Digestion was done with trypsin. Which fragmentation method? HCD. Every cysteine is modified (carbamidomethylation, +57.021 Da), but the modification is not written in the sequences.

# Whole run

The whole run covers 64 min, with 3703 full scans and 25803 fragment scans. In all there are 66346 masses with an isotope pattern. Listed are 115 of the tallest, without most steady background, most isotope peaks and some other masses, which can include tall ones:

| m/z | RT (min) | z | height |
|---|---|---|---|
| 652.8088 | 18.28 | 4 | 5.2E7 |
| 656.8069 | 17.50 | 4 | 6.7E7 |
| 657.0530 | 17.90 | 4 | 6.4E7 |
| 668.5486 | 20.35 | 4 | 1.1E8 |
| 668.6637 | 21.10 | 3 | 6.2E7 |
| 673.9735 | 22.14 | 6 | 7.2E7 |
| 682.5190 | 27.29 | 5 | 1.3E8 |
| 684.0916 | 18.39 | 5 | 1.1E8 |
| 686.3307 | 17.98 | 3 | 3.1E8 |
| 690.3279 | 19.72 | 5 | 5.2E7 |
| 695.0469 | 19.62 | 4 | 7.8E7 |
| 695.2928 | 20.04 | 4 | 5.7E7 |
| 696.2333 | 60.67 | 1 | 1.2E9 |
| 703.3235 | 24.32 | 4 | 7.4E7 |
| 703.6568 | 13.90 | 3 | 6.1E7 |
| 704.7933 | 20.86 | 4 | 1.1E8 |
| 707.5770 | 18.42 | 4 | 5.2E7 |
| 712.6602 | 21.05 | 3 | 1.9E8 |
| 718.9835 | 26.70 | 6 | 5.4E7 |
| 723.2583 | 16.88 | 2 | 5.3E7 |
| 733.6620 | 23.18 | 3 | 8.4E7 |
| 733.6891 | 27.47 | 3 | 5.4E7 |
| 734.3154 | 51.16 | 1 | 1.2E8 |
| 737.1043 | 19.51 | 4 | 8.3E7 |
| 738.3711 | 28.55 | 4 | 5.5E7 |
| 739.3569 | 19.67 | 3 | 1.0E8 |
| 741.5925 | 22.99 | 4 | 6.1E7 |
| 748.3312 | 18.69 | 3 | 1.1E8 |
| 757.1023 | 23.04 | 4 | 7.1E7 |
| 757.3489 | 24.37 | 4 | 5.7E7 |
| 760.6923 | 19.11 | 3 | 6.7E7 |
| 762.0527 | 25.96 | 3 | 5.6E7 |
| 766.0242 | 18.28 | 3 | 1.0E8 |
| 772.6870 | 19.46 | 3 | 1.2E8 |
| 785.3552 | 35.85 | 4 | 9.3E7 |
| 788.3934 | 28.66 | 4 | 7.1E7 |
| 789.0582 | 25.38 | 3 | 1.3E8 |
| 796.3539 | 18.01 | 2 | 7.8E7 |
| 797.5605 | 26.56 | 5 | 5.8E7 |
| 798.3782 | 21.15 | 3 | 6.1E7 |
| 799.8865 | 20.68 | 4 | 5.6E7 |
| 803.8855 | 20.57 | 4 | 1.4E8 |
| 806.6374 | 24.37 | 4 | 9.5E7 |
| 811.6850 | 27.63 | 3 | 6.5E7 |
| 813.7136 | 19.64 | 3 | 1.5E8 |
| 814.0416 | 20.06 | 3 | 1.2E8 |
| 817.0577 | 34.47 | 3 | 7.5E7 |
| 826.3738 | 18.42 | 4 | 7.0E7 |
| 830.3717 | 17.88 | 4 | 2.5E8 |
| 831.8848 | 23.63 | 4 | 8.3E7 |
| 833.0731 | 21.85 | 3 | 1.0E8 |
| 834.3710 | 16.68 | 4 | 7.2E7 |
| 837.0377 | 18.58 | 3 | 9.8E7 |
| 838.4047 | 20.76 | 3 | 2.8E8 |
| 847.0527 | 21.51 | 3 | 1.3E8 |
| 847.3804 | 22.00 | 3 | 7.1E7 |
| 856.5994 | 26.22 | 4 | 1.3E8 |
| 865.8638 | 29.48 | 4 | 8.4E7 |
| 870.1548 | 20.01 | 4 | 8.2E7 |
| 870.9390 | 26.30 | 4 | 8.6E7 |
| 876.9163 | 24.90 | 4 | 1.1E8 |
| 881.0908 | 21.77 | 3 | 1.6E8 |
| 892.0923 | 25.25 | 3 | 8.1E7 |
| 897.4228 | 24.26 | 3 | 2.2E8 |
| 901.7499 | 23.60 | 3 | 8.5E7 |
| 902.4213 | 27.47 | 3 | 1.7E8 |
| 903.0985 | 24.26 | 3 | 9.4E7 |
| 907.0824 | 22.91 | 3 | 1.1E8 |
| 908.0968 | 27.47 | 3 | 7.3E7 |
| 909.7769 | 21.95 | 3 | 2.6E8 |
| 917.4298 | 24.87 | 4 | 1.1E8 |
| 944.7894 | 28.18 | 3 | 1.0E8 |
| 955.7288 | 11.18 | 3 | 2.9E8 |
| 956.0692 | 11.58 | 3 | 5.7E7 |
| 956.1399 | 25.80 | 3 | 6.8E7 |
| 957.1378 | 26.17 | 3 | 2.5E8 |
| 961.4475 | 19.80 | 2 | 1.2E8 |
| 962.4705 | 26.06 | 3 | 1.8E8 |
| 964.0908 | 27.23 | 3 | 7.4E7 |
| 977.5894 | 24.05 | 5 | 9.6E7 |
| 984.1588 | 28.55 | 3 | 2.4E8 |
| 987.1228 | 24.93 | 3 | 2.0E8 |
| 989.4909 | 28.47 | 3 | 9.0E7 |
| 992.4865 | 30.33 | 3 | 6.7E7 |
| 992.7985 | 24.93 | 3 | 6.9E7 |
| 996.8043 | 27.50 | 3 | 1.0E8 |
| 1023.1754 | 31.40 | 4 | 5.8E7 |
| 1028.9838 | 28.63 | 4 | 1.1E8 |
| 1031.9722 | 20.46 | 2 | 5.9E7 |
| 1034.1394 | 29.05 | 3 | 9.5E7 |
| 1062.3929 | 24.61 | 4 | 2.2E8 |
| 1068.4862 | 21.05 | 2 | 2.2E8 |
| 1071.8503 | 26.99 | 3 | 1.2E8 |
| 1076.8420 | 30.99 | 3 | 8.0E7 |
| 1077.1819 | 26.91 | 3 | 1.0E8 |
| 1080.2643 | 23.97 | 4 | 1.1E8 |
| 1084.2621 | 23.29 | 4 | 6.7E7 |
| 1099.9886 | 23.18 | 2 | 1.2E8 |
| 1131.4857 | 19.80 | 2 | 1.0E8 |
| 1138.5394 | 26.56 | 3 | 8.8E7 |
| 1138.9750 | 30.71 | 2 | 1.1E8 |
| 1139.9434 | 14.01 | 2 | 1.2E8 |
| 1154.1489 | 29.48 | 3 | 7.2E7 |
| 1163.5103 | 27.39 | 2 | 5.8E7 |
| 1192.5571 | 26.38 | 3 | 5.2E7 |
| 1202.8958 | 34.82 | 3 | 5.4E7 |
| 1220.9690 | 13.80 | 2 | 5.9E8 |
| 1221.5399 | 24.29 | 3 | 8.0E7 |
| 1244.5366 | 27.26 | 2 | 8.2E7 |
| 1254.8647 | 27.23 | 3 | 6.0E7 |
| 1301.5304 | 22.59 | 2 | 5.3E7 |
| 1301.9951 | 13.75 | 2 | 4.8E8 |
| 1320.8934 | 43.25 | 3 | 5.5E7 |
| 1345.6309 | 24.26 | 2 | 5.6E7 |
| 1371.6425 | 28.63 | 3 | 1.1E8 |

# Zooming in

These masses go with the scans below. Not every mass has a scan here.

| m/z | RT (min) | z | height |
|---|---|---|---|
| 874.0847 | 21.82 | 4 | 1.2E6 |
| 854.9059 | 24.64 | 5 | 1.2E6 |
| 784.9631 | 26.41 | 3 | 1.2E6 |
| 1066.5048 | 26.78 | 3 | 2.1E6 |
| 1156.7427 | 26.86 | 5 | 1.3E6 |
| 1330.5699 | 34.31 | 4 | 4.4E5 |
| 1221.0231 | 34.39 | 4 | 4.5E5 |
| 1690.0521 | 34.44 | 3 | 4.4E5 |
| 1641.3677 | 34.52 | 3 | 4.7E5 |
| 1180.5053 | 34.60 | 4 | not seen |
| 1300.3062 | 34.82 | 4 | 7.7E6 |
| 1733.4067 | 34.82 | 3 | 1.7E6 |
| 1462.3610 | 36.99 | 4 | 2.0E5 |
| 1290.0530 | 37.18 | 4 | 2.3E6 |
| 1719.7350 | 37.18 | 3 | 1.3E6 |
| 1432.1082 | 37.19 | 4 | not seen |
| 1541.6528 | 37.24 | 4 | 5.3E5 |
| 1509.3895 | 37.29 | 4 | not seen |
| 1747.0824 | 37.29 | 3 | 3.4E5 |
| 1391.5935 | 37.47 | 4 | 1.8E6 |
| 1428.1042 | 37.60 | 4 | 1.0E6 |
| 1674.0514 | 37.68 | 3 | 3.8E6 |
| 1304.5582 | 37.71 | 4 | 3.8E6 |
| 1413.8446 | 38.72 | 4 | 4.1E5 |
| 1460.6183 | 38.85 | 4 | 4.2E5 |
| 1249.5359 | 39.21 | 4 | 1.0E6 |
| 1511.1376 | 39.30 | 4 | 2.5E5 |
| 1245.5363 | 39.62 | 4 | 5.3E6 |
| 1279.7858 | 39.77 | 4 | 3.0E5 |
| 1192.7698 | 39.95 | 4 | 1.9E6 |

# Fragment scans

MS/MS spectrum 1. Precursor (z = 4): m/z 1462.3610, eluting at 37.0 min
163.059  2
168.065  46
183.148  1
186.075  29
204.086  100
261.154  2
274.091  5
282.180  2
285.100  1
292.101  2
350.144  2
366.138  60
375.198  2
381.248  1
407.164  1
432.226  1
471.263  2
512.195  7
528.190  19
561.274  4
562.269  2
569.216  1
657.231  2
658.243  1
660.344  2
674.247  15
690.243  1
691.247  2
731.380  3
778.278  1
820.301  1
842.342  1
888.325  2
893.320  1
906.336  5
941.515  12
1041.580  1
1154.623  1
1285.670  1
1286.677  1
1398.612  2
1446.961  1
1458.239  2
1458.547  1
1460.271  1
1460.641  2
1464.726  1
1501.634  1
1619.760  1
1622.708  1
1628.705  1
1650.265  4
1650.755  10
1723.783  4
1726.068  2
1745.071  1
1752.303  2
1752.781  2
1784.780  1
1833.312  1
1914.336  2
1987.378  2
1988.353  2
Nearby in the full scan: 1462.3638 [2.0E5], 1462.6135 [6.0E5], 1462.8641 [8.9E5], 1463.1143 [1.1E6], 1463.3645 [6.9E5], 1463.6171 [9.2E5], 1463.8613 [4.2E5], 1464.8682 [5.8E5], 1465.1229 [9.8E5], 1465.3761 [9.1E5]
Annotation: no ion series assigned
Call: unidentified

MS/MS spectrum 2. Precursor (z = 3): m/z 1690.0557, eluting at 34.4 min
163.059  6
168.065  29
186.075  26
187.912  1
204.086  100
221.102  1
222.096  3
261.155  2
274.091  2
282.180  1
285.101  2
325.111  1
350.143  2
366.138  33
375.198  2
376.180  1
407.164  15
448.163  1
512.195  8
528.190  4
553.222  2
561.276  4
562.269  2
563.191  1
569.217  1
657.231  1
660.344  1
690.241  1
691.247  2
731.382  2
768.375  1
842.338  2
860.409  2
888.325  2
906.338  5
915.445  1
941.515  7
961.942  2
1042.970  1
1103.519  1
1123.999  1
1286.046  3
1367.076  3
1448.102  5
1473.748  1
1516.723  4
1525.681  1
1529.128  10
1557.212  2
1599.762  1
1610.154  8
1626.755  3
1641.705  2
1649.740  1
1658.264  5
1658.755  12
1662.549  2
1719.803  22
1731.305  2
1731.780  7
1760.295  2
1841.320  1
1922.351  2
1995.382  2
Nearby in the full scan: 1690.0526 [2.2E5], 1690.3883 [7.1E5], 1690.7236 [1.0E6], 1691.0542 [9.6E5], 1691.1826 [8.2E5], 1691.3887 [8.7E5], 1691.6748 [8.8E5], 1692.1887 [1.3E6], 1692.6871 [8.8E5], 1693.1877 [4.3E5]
Annotation: no ion series assigned
Call: no reliable match

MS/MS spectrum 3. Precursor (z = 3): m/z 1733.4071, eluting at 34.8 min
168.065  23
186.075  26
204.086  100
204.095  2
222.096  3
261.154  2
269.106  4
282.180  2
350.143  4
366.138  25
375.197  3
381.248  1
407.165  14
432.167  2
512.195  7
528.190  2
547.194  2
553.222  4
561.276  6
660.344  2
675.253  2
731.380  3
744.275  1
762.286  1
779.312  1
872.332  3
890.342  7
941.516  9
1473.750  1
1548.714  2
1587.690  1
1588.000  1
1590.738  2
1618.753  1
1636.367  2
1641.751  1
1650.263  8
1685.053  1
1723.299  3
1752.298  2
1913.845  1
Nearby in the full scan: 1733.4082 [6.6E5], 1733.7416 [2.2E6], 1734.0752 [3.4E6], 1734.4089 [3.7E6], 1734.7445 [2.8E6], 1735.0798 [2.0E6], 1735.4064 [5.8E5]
Annotation: 168.07 -> HexNAc-2H2O oxonium; 186.08 -> HexNAc-H2O oxonium; 204.09 -> HexNAc oxonium; 261.15 -> y3; 269.11 -> b2; 282.18 -> PIA internal; 366.14 -> HexHexNAc oxonium; 375.20 -> y4; 381.25 -> VPIA internal; 432.17 -> b3; 512.20 -> HexHexNAcFuc oxonium; 528.19 -> Hex2HexNAc oxonium; 547.19 -> b4; 561.28 -> y5; 660.34 -> y6; 675.25 -> b5; 731.38 -> y7; 744.28 -> b6-H2O; 762.29 -> b6; 872.33 -> b7-H2O; 890.34 -> b7; 941.52 -> y9; 1473.75 -> y14; 1548.71 -> Y0++; 1650.26 -> Y1++; 1913.85 -> Y4++
Call: MHYDQSQPPYYNVTAM[+15.9949]NVPIAVWNGGK, glycosylated (about 2102 Da of glycan, composition uncertain), 90%

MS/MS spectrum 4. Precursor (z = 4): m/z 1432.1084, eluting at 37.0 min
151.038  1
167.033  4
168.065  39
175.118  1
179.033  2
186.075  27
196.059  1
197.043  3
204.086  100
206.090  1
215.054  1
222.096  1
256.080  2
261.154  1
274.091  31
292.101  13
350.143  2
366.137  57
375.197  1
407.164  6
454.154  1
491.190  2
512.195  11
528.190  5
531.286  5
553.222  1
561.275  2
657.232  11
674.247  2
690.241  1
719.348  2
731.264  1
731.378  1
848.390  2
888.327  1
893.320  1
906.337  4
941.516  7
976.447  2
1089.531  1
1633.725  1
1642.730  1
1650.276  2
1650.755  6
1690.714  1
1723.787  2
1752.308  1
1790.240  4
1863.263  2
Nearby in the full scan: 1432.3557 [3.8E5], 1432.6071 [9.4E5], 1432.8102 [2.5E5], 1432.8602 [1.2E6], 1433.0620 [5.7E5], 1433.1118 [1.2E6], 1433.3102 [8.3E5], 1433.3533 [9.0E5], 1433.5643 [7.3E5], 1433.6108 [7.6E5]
Annotation: no ion series assigned
Call: unassigned

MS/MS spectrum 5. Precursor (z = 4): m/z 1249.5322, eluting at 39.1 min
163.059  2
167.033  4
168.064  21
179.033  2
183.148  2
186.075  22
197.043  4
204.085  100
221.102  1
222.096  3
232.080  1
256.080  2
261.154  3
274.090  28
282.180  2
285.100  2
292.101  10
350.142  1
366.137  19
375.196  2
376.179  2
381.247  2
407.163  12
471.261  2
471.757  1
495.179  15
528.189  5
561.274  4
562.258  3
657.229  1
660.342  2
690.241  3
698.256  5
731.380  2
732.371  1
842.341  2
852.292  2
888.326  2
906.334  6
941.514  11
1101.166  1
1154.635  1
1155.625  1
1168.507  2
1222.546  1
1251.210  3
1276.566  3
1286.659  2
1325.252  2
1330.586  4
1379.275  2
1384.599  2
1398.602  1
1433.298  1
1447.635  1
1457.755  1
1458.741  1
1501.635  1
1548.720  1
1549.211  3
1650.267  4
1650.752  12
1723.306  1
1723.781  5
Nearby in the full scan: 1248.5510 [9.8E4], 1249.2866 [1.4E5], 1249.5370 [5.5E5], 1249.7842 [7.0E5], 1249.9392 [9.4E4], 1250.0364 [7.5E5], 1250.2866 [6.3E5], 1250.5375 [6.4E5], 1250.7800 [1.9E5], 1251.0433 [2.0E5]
Annotation: no ion series assigned
Call: unidentified

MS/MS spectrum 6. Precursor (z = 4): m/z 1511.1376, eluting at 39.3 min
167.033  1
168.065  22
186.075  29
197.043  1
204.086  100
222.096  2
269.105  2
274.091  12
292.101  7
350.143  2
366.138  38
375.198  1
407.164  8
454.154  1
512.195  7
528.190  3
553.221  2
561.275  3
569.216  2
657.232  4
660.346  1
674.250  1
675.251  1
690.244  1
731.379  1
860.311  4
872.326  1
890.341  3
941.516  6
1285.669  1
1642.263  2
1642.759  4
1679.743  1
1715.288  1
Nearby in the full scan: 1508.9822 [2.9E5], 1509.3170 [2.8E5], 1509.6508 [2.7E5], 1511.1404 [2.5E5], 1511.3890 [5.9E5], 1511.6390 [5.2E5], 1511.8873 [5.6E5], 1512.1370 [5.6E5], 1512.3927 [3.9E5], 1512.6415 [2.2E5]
Annotation: 168.07 -> HexNAc-2H2O oxonium; 186.08 -> HexNAc-H2O oxonium; 204.09 -> HexNAc oxonium; 269.11 -> b2; 274.09 -> NeuAc-H2O oxonium; 292.10 -> NeuAc oxonium; 366.14 -> HexHexNAc oxonium; 375.20 -> y4; 512.20 -> HexHexNAcFuc oxonium; 528.19 -> Hex2HexNAc oxonium; 561.28 -> y5; 657.23 -> HexHexNAcNeuAc oxonium; 660.35 -> y6; 675.25 -> b5; 731.38 -> y7; 872.33 -> b7-H2O; 890.34 -> b7; 941.52 -> y9; 1285.67 -> y12; 1642.26 -> Y1++; 1642.76 -> Y1++ iso1; 1715.29 -> Y1+Fuc++
Call: MHYDQSQPPYYN[+2960.0685]VTAMNVPIAVWNGGK as its M+1 isotope, 90%

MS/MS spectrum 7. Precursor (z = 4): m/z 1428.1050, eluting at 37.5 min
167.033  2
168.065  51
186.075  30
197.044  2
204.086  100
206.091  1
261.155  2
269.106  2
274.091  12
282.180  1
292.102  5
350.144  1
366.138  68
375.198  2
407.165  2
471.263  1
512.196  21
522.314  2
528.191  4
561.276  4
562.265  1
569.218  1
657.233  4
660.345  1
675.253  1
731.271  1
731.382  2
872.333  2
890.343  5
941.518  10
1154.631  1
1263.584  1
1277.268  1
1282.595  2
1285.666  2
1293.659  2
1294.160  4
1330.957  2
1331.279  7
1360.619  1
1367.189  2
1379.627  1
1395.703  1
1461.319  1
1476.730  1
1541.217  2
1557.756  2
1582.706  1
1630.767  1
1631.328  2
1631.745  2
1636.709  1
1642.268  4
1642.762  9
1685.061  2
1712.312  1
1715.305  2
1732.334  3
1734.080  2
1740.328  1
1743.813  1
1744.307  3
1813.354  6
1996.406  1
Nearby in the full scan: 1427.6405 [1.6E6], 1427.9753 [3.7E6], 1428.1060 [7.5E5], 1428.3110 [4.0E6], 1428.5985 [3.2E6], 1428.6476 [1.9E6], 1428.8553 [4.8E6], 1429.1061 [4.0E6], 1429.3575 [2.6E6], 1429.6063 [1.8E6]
Annotation: 168.07 -> HexNAc-2H2O oxonium; 186.08 -> HexNAc-H2O oxonium; 204.09 -> HexNAc oxonium; 261.16 -> y3; 269.11 -> b2; 274.09 -> NeuAc-H2O oxonium; 282.18 -> PIA internal; 292.10 -> NeuAc oxonium; 366.14 -> HexHexNAc oxonium; 375.20 -> y4; 471.26 -> y9++; 512.20 -> HexHexNAcFuc oxonium; 528.19 -> Hex2HexNAc oxonium; 561.28 -> y5; 657.23 -> HexHexNAcNeuAc oxonium; 660.35 -> y6; 675.25 -> b5; 731.38 -> y7; 872.33 -> b7-H2O; 890.34 -> b7; 941.52 -> y9; 1154.63 -> y11; 1285.67 -> y12; 1642.27 -> Y1++; 1642.76 -> Y1++ iso1; 1743.81 -> Y2++; 1744.31 -> Y2++ iso1
Call: MHYDQSQPPYYN[+2627.9465]VTAMNVPIAVWNGGK as its M+1 isotope, 90%

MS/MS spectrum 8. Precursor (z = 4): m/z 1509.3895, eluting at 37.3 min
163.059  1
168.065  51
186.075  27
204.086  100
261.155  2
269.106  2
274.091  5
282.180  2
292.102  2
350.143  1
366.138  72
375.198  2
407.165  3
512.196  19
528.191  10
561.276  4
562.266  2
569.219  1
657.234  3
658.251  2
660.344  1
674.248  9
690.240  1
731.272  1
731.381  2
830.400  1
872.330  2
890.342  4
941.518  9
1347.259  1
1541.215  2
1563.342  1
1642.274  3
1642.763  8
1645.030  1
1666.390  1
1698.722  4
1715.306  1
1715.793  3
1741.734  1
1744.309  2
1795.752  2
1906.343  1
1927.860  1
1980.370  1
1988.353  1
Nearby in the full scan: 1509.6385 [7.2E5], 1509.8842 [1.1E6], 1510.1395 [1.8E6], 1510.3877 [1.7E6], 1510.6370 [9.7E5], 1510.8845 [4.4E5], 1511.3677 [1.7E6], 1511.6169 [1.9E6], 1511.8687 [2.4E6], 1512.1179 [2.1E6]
Annotation: no ion series assigned
Call: no reliable match

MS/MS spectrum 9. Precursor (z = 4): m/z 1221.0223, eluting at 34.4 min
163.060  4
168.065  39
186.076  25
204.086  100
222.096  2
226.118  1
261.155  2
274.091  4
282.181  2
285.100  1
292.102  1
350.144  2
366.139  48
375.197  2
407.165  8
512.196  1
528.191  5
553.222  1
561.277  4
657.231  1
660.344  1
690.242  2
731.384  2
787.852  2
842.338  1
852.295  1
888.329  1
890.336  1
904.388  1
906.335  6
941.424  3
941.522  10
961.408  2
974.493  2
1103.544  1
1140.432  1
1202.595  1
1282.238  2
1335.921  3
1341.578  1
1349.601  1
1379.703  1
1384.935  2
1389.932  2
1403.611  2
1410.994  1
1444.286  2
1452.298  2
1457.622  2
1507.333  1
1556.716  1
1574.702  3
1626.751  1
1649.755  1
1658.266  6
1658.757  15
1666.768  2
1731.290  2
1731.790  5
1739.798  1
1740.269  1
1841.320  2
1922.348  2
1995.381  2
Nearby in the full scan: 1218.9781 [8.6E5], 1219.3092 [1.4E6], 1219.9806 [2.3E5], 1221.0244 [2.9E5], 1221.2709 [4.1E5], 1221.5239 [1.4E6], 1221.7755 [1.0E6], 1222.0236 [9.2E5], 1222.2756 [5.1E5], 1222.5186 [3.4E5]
Annotation: no ion series assigned
Call: none found

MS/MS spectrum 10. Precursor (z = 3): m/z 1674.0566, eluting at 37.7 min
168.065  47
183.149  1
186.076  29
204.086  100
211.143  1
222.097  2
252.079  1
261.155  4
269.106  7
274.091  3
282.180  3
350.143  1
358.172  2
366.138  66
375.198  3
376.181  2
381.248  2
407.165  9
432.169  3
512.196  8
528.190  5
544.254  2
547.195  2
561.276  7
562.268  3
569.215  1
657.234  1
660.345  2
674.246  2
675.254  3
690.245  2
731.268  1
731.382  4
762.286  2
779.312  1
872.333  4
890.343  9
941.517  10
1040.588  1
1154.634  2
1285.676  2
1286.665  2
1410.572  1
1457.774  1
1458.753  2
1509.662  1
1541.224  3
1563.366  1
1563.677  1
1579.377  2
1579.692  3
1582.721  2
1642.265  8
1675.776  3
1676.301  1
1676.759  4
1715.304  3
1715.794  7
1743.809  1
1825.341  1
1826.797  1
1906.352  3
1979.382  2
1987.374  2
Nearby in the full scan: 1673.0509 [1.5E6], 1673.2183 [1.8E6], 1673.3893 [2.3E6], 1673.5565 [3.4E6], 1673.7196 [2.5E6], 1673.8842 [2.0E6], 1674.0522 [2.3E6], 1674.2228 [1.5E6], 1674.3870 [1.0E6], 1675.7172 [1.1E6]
Annotation: 168.07 -> HexNAc-2H2O oxonium; 183.15 -> PI-CO internal; 186.08 -> HexNAc-H2O oxonium; 204.09 -> HexNAc oxonium; 211.14 -> PI internal; 261.16 -> y3; 269.11 -> b2; 274.09 -> NeuAc-H2O oxonium; 282.18 -> PIA internal; 358.17 -> y4-NH3; 366.14 -> HexHexNAc oxonium; 375.20 -> y4; 381.25 -> VPIA internal; 432.17 -> b3; 512.20 -> HexHexNAcFuc oxonium; 528.19 -> Hex2HexNAc oxonium; 544.25 -> y5-NH3; 547.20 -> b4; 561.28 -> y5; 657.23 -> HexHexNAcNeuAc oxonium; 660.35 -> y6; 675.25 -> b5; 731.38 -> y7; 762.29 -> b6; 872.33 -> b7-H2O; 890.34 -> b7; 941.52 -> y9; 1040.59 -> y10; 1154.63 -> y11; 1285.68 -> y12; 1410.57 -> b11; 1642.27 -> Y1++; 1743.81 -> Y2++
Call: MHYDQSQPPYYN[+1938.7087]VTAMNVPIAVWNGGK as its M+1 isotope, 90%

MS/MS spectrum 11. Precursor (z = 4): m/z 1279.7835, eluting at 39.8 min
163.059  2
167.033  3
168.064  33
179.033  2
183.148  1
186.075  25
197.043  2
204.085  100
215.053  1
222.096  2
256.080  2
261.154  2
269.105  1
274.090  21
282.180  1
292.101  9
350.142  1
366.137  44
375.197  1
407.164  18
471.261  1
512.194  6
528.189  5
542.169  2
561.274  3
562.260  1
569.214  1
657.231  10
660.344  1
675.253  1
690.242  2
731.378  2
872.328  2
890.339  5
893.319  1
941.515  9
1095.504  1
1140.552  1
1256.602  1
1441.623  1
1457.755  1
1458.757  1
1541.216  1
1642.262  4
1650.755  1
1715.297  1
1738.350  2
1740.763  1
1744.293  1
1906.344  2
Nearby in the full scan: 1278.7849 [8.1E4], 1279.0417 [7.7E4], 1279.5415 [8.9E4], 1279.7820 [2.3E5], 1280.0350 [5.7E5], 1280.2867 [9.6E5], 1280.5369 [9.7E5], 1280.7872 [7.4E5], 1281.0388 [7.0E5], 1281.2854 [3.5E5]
Annotation: no ion series assigned
Call: no confident match

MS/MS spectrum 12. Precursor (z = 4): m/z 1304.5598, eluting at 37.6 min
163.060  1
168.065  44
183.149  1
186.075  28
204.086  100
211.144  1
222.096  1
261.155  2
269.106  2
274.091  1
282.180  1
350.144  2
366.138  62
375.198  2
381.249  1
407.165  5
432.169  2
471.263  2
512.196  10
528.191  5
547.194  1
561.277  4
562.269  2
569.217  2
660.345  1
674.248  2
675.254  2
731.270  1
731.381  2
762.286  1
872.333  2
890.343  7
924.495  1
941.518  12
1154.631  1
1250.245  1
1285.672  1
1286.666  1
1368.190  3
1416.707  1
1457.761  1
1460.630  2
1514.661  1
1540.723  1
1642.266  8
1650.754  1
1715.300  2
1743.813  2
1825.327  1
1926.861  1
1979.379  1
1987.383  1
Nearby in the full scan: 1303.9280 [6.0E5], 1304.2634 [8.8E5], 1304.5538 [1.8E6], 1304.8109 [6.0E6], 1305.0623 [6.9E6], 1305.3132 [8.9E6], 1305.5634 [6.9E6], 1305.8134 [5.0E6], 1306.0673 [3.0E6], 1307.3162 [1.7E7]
Annotation: 168.07 -> HexNAc-2H2O oxonium; 183.15 -> PI-CO internal; 186.08 -> HexNAc-H2O oxonium; 204.09 -> HexNAc oxonium; 211.14 -> PI internal; 261.16 -> y3; 269.11 -> b2; 282.18 -> PIA internal; 366.14 -> HexHexNAc oxonium; 375.20 -> y4; 381.25 -> VPIA internal; 432.17 -> b3; 471.26 -> y9++; 512.20 -> HexHexNAcFuc oxonium; 528.19 -> Hex2HexNAc oxonium; 547.19 -> b4; 561.28 -> y5; 660.35 -> y6; 675.25 -> b5; 731.38 -> y7; 762.29 -> b6; 872.33 -> b7-H2O; 890.34 -> b7; 924.50 -> y9-NH3; 941.52 -> y9; 1154.63 -> y11; 1285.67 -> y12; 1286.67 -> y12 iso1; 1457.76 -> y14; 1540.72 -> Y0++; 1642.27 -> Y1++; 1715.30 -> Y1+Fuc++; 1743.81 -> Y2++
Call: MHYDQSQPPYYN[+2133.7717]VTAMNVPIAVWNGGK as its M+1 isotope, 90%

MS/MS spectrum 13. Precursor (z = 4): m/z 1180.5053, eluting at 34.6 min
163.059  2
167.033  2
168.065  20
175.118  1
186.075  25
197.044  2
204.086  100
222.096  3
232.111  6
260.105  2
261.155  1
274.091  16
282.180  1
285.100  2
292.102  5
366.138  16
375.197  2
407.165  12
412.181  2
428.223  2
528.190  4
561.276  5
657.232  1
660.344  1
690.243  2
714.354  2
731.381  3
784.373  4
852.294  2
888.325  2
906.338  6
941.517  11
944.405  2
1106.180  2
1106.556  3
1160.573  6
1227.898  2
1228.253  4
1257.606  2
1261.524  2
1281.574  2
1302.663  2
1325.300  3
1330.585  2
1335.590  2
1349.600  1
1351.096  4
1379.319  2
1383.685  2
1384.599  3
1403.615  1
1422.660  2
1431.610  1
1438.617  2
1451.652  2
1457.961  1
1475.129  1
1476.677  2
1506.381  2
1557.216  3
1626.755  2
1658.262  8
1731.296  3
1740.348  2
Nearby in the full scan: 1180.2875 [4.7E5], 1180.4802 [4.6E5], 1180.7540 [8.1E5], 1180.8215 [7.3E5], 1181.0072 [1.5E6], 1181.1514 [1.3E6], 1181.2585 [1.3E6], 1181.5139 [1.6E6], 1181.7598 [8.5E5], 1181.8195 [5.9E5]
Annotation: no ion series assigned
Call: none found

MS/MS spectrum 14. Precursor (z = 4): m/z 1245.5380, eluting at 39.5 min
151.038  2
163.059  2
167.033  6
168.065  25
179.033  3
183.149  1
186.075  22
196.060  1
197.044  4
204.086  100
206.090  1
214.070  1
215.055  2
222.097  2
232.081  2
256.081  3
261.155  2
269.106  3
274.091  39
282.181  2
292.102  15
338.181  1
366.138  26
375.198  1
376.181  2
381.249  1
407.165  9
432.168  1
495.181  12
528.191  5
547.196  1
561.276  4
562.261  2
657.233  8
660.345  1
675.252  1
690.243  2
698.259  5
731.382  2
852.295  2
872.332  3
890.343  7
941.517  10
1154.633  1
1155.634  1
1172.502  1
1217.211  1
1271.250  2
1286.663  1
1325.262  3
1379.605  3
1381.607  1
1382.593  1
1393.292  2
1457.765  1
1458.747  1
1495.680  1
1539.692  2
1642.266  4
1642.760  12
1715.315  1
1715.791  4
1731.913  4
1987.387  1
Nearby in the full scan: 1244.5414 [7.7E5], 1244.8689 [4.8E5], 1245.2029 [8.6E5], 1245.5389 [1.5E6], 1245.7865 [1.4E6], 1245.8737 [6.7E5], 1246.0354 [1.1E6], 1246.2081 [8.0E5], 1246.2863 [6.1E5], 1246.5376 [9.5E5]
Annotation: no ion series assigned
Call: no confident match

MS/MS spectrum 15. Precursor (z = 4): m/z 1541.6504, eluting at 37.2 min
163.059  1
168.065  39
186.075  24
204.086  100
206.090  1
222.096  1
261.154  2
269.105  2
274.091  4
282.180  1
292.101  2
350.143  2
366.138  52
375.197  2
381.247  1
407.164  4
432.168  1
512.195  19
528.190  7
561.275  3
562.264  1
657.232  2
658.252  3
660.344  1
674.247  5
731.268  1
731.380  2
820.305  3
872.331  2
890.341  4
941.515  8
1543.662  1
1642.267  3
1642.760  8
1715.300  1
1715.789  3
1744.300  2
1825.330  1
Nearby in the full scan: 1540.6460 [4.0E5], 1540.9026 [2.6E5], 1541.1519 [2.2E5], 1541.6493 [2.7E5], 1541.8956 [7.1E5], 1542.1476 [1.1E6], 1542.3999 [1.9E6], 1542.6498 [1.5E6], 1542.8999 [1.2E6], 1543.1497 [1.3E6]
Annotation: no ion series assigned
Call: unknown

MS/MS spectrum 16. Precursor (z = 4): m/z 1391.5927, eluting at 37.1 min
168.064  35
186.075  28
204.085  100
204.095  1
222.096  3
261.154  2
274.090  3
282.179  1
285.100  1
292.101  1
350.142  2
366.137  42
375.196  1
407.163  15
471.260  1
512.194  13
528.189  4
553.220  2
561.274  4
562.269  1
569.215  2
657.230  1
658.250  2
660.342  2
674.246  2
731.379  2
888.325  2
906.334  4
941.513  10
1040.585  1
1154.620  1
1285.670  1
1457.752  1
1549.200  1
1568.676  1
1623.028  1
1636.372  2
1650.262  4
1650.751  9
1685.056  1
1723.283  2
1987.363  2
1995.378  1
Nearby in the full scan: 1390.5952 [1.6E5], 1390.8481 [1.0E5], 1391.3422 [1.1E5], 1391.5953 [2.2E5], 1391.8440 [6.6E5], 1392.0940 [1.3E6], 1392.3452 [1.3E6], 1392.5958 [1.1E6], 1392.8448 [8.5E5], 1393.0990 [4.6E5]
Annotation: 168.06 -> HexNAc-2H2O oxonium; 186.08 -> HexNAc-H2O oxonium; 204.09 -> HexNAc oxonium; 261.15 -> y3; 274.09 -> NeuAc-H2O oxonium; 282.18 -> PIA internal; 285.10 -> b2; 292.10 -> NeuAc oxonium; 366.14 -> HexHexNAc oxonium; 375.20 -> y4; 471.26 -> y9++; 512.19 -> HexHexNAcFuc oxonium; 528.19 -> Hex2HexNAc oxonium; 561.27 -> y5; 657.23 -> HexHexNAcNeuAc oxonium; 660.34 -> y6; 731.38 -> y7; 888.33 -> b7-H2O; 906.33 -> b7; 941.51 -> y9; 1040.59 -> y10; 1154.62 -> y11; 1285.67 -> y12; 1457.75 -> y14; 1650.26 -> Y1++; 1650.75 -> Y1++ iso1; 1723.28 -> Y1+Fuc++
Call: M[+15.9949]HYDQSQPPYYN[+2465.8937]VTAMNVPIAVWNGGK as its M+1 isotope, 90%

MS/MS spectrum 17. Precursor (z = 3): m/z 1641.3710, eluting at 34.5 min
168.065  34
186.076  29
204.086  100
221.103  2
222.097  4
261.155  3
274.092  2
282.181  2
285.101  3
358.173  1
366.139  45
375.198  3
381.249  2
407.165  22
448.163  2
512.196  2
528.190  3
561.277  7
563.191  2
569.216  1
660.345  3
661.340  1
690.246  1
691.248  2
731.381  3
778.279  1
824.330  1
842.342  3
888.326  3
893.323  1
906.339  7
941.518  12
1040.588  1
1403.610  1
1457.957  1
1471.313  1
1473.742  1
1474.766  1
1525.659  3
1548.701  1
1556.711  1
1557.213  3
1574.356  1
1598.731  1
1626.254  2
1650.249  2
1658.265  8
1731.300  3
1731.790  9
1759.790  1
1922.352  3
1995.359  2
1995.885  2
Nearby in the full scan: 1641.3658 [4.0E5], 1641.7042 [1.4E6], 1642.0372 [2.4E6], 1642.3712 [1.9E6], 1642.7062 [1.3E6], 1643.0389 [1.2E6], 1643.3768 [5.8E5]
Annotation: no ion series assigned
Call: unassigned

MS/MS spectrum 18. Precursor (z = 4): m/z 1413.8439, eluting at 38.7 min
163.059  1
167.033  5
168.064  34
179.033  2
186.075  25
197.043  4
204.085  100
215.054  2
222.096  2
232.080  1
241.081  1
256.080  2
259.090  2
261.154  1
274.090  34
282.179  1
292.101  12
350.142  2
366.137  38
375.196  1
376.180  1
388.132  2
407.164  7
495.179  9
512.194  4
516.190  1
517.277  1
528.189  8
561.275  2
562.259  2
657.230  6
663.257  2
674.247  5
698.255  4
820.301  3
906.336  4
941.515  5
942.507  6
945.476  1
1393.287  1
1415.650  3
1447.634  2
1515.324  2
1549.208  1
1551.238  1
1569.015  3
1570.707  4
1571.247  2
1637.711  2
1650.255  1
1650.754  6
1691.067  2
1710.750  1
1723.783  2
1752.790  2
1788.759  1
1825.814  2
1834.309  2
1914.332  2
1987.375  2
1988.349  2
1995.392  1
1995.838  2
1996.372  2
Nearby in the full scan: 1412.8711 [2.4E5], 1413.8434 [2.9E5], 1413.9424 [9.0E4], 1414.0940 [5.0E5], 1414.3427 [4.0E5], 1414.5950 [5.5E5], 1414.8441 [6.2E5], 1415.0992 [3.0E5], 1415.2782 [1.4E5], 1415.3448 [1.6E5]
Annotation: no ion series assigned
Call: unidentified

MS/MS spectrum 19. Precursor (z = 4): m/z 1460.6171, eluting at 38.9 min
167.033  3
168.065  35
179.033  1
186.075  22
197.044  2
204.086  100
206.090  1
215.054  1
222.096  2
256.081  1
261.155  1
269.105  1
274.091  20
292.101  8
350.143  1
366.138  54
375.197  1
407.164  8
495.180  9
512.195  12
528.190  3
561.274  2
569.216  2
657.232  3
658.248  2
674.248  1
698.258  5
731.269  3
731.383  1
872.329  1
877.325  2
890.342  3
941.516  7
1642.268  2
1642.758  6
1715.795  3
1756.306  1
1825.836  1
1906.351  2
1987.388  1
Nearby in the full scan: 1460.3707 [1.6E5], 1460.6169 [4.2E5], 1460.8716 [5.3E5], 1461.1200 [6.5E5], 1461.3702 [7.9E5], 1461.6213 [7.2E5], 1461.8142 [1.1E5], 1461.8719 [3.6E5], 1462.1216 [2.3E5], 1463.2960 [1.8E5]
Annotation: no ion series assigned
Call: no peptide assigned

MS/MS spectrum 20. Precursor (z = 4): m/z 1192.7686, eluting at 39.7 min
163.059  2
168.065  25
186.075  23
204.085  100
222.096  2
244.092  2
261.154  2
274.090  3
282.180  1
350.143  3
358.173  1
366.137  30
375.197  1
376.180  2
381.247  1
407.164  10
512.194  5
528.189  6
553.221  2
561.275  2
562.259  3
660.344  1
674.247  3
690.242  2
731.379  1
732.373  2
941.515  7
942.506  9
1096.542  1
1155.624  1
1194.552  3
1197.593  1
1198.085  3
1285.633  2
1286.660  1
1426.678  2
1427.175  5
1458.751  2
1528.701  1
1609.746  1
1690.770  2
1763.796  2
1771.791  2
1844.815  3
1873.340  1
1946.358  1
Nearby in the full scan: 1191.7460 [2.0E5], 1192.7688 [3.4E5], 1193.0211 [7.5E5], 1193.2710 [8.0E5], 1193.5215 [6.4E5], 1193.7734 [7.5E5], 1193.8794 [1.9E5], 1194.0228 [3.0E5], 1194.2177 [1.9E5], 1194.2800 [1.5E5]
Annotation: no ion series assigned
Call: unassigned

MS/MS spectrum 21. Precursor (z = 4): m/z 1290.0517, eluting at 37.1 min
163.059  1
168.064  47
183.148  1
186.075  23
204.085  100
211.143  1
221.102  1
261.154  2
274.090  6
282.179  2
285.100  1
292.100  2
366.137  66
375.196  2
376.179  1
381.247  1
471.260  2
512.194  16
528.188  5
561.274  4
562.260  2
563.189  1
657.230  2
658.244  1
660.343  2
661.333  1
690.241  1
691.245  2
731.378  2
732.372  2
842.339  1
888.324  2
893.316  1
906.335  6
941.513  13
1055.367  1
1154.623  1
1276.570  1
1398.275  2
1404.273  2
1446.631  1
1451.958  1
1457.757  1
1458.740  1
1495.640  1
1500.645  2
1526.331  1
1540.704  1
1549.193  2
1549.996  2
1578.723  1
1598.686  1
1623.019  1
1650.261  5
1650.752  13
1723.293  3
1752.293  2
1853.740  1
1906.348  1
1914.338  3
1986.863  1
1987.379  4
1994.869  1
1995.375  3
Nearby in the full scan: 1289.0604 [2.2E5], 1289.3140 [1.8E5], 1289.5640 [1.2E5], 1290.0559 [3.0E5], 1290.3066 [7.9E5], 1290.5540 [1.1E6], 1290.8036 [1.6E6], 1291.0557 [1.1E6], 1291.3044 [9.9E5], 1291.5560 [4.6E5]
Annotation: 168.06 -> HexNAc-2H2O oxonium; 183.15 -> PI-CO internal; 186.08 -> HexNAc-H2O oxonium; 204.09 -> HexNAc oxonium; 211.14 -> PI internal; 221.10 -> b2-CH4SO; 261.15 -> y3; 274.09 -> NeuAc-H2O oxonium; 282.18 -> PIA internal; 285.10 -> b2; 292.10 -> NeuAc oxonium; 366.14 -> HexHexNAc oxonium; 375.20 -> y4; 381.25 -> VPIA internal; 471.26 -> y9++; 512.19 -> HexHexNAcFuc oxonium; 528.19 -> Hex2HexNAc oxonium; 561.27 -> y5; 563.19 -> b4; 657.23 -> HexHexNAcNeuAc oxonium; 660.34 -> y6; 691.25 -> b5; 731.38 -> y7; 842.34 -> b7-CH4SO; 888.32 -> b7-H2O; 906.34 -> b7; 941.51 -> y9; 1154.62 -> y11; 1457.76 -> y14; 1650.26 -> Y1++; 1650.75 -> Y1++ iso1; 1723.29 -> Y1+Fuc++; 1994.87 -> Y5++; 1995.38 -> Y5++ iso1
Call: M[+15.9949]HYDQSQPPYYN[+2059.7349]VTAMNVPIAVWNGGK as its M+1 isotope, 90%

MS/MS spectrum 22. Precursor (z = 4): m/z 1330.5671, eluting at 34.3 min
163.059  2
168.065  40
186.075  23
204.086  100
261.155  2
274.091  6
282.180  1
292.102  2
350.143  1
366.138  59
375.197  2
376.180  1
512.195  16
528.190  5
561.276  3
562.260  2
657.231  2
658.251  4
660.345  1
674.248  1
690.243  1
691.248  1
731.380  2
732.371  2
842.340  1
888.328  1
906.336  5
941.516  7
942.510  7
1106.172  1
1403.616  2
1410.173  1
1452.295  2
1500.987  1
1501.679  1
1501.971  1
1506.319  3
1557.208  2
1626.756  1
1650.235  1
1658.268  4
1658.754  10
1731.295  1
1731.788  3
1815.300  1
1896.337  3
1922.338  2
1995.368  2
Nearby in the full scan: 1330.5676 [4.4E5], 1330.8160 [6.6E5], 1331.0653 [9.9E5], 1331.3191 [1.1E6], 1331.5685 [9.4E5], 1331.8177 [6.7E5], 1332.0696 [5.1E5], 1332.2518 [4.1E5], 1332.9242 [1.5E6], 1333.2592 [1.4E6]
Annotation: no ion series assigned
Call: unknown

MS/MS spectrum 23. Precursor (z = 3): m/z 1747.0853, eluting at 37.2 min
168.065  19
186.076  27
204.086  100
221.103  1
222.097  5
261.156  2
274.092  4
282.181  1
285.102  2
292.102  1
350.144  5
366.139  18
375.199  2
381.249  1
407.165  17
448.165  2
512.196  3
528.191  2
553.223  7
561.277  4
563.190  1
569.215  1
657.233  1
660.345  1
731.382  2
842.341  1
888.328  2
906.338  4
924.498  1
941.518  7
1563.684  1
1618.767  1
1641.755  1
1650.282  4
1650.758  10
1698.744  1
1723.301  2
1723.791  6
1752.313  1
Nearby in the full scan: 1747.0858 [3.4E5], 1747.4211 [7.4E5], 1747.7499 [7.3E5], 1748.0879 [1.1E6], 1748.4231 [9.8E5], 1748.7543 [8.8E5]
Annotation: no ion series assigned
Call: no reliable match

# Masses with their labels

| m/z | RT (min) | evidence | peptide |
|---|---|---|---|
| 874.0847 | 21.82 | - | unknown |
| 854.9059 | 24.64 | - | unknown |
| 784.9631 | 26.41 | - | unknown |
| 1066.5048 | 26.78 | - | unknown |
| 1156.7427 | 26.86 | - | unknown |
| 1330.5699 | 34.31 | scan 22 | unknown |
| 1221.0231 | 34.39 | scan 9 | unknown |
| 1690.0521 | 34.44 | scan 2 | unknown |
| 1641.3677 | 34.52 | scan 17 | unknown |
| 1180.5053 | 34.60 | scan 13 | unknown |
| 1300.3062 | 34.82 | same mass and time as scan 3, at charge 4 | MHYDQSQPPYYNVTAM[+15.9949]NVPIAVWNGGK with an N-glycan of about 2102 Da, composition not settled |
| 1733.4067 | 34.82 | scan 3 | MHYDQSQPPYYNVTAM[+15.9949]NVPIAVWNGGK with an N-glycan of about 2102 Da, composition not settled |
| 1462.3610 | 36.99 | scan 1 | unknown |
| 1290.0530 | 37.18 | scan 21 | M[+15.9949]HYDQSQPPYYN[+2059.7349]VTAMNVPIAVWNGGK as its M+1 isotope |
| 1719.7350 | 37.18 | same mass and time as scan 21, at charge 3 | M[+15.9949]HYDQSQPPYYN[+2059.7349]VTAMNVPIAVWNGGK as its M+1 isotope |
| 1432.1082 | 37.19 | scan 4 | unknown |
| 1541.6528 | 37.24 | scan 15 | unknown |
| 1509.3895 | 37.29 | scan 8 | unknown |
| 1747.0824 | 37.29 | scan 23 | unknown |
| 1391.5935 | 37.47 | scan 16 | M[+15.9949]HYDQSQPPYYN[+2465.8937]VTAMNVPIAVWNGGK as its M+1 isotope |
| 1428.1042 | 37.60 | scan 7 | MHYDQSQPPYYN[+2627.9465]VTAMNVPIAVWNGGK as its M+1 isotope |
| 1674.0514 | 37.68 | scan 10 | MHYDQSQPPYYN[+1938.7087]VTAMNVPIAVWNGGK as its M+1 isotope |
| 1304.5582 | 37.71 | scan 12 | MHYDQSQPPYYN[+2133.7717]VTAMNVPIAVWNGGK as its M+1 isotope |
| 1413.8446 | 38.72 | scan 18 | unknown |
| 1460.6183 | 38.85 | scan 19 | unknown |
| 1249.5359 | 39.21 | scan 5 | unknown |
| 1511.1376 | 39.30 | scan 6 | MHYDQSQPPYYN[+2960.0685]VTAMNVPIAVWNGGK as its M+1 isotope |
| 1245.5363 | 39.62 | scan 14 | unknown |
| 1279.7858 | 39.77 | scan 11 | unknown |
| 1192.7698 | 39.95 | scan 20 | unknown |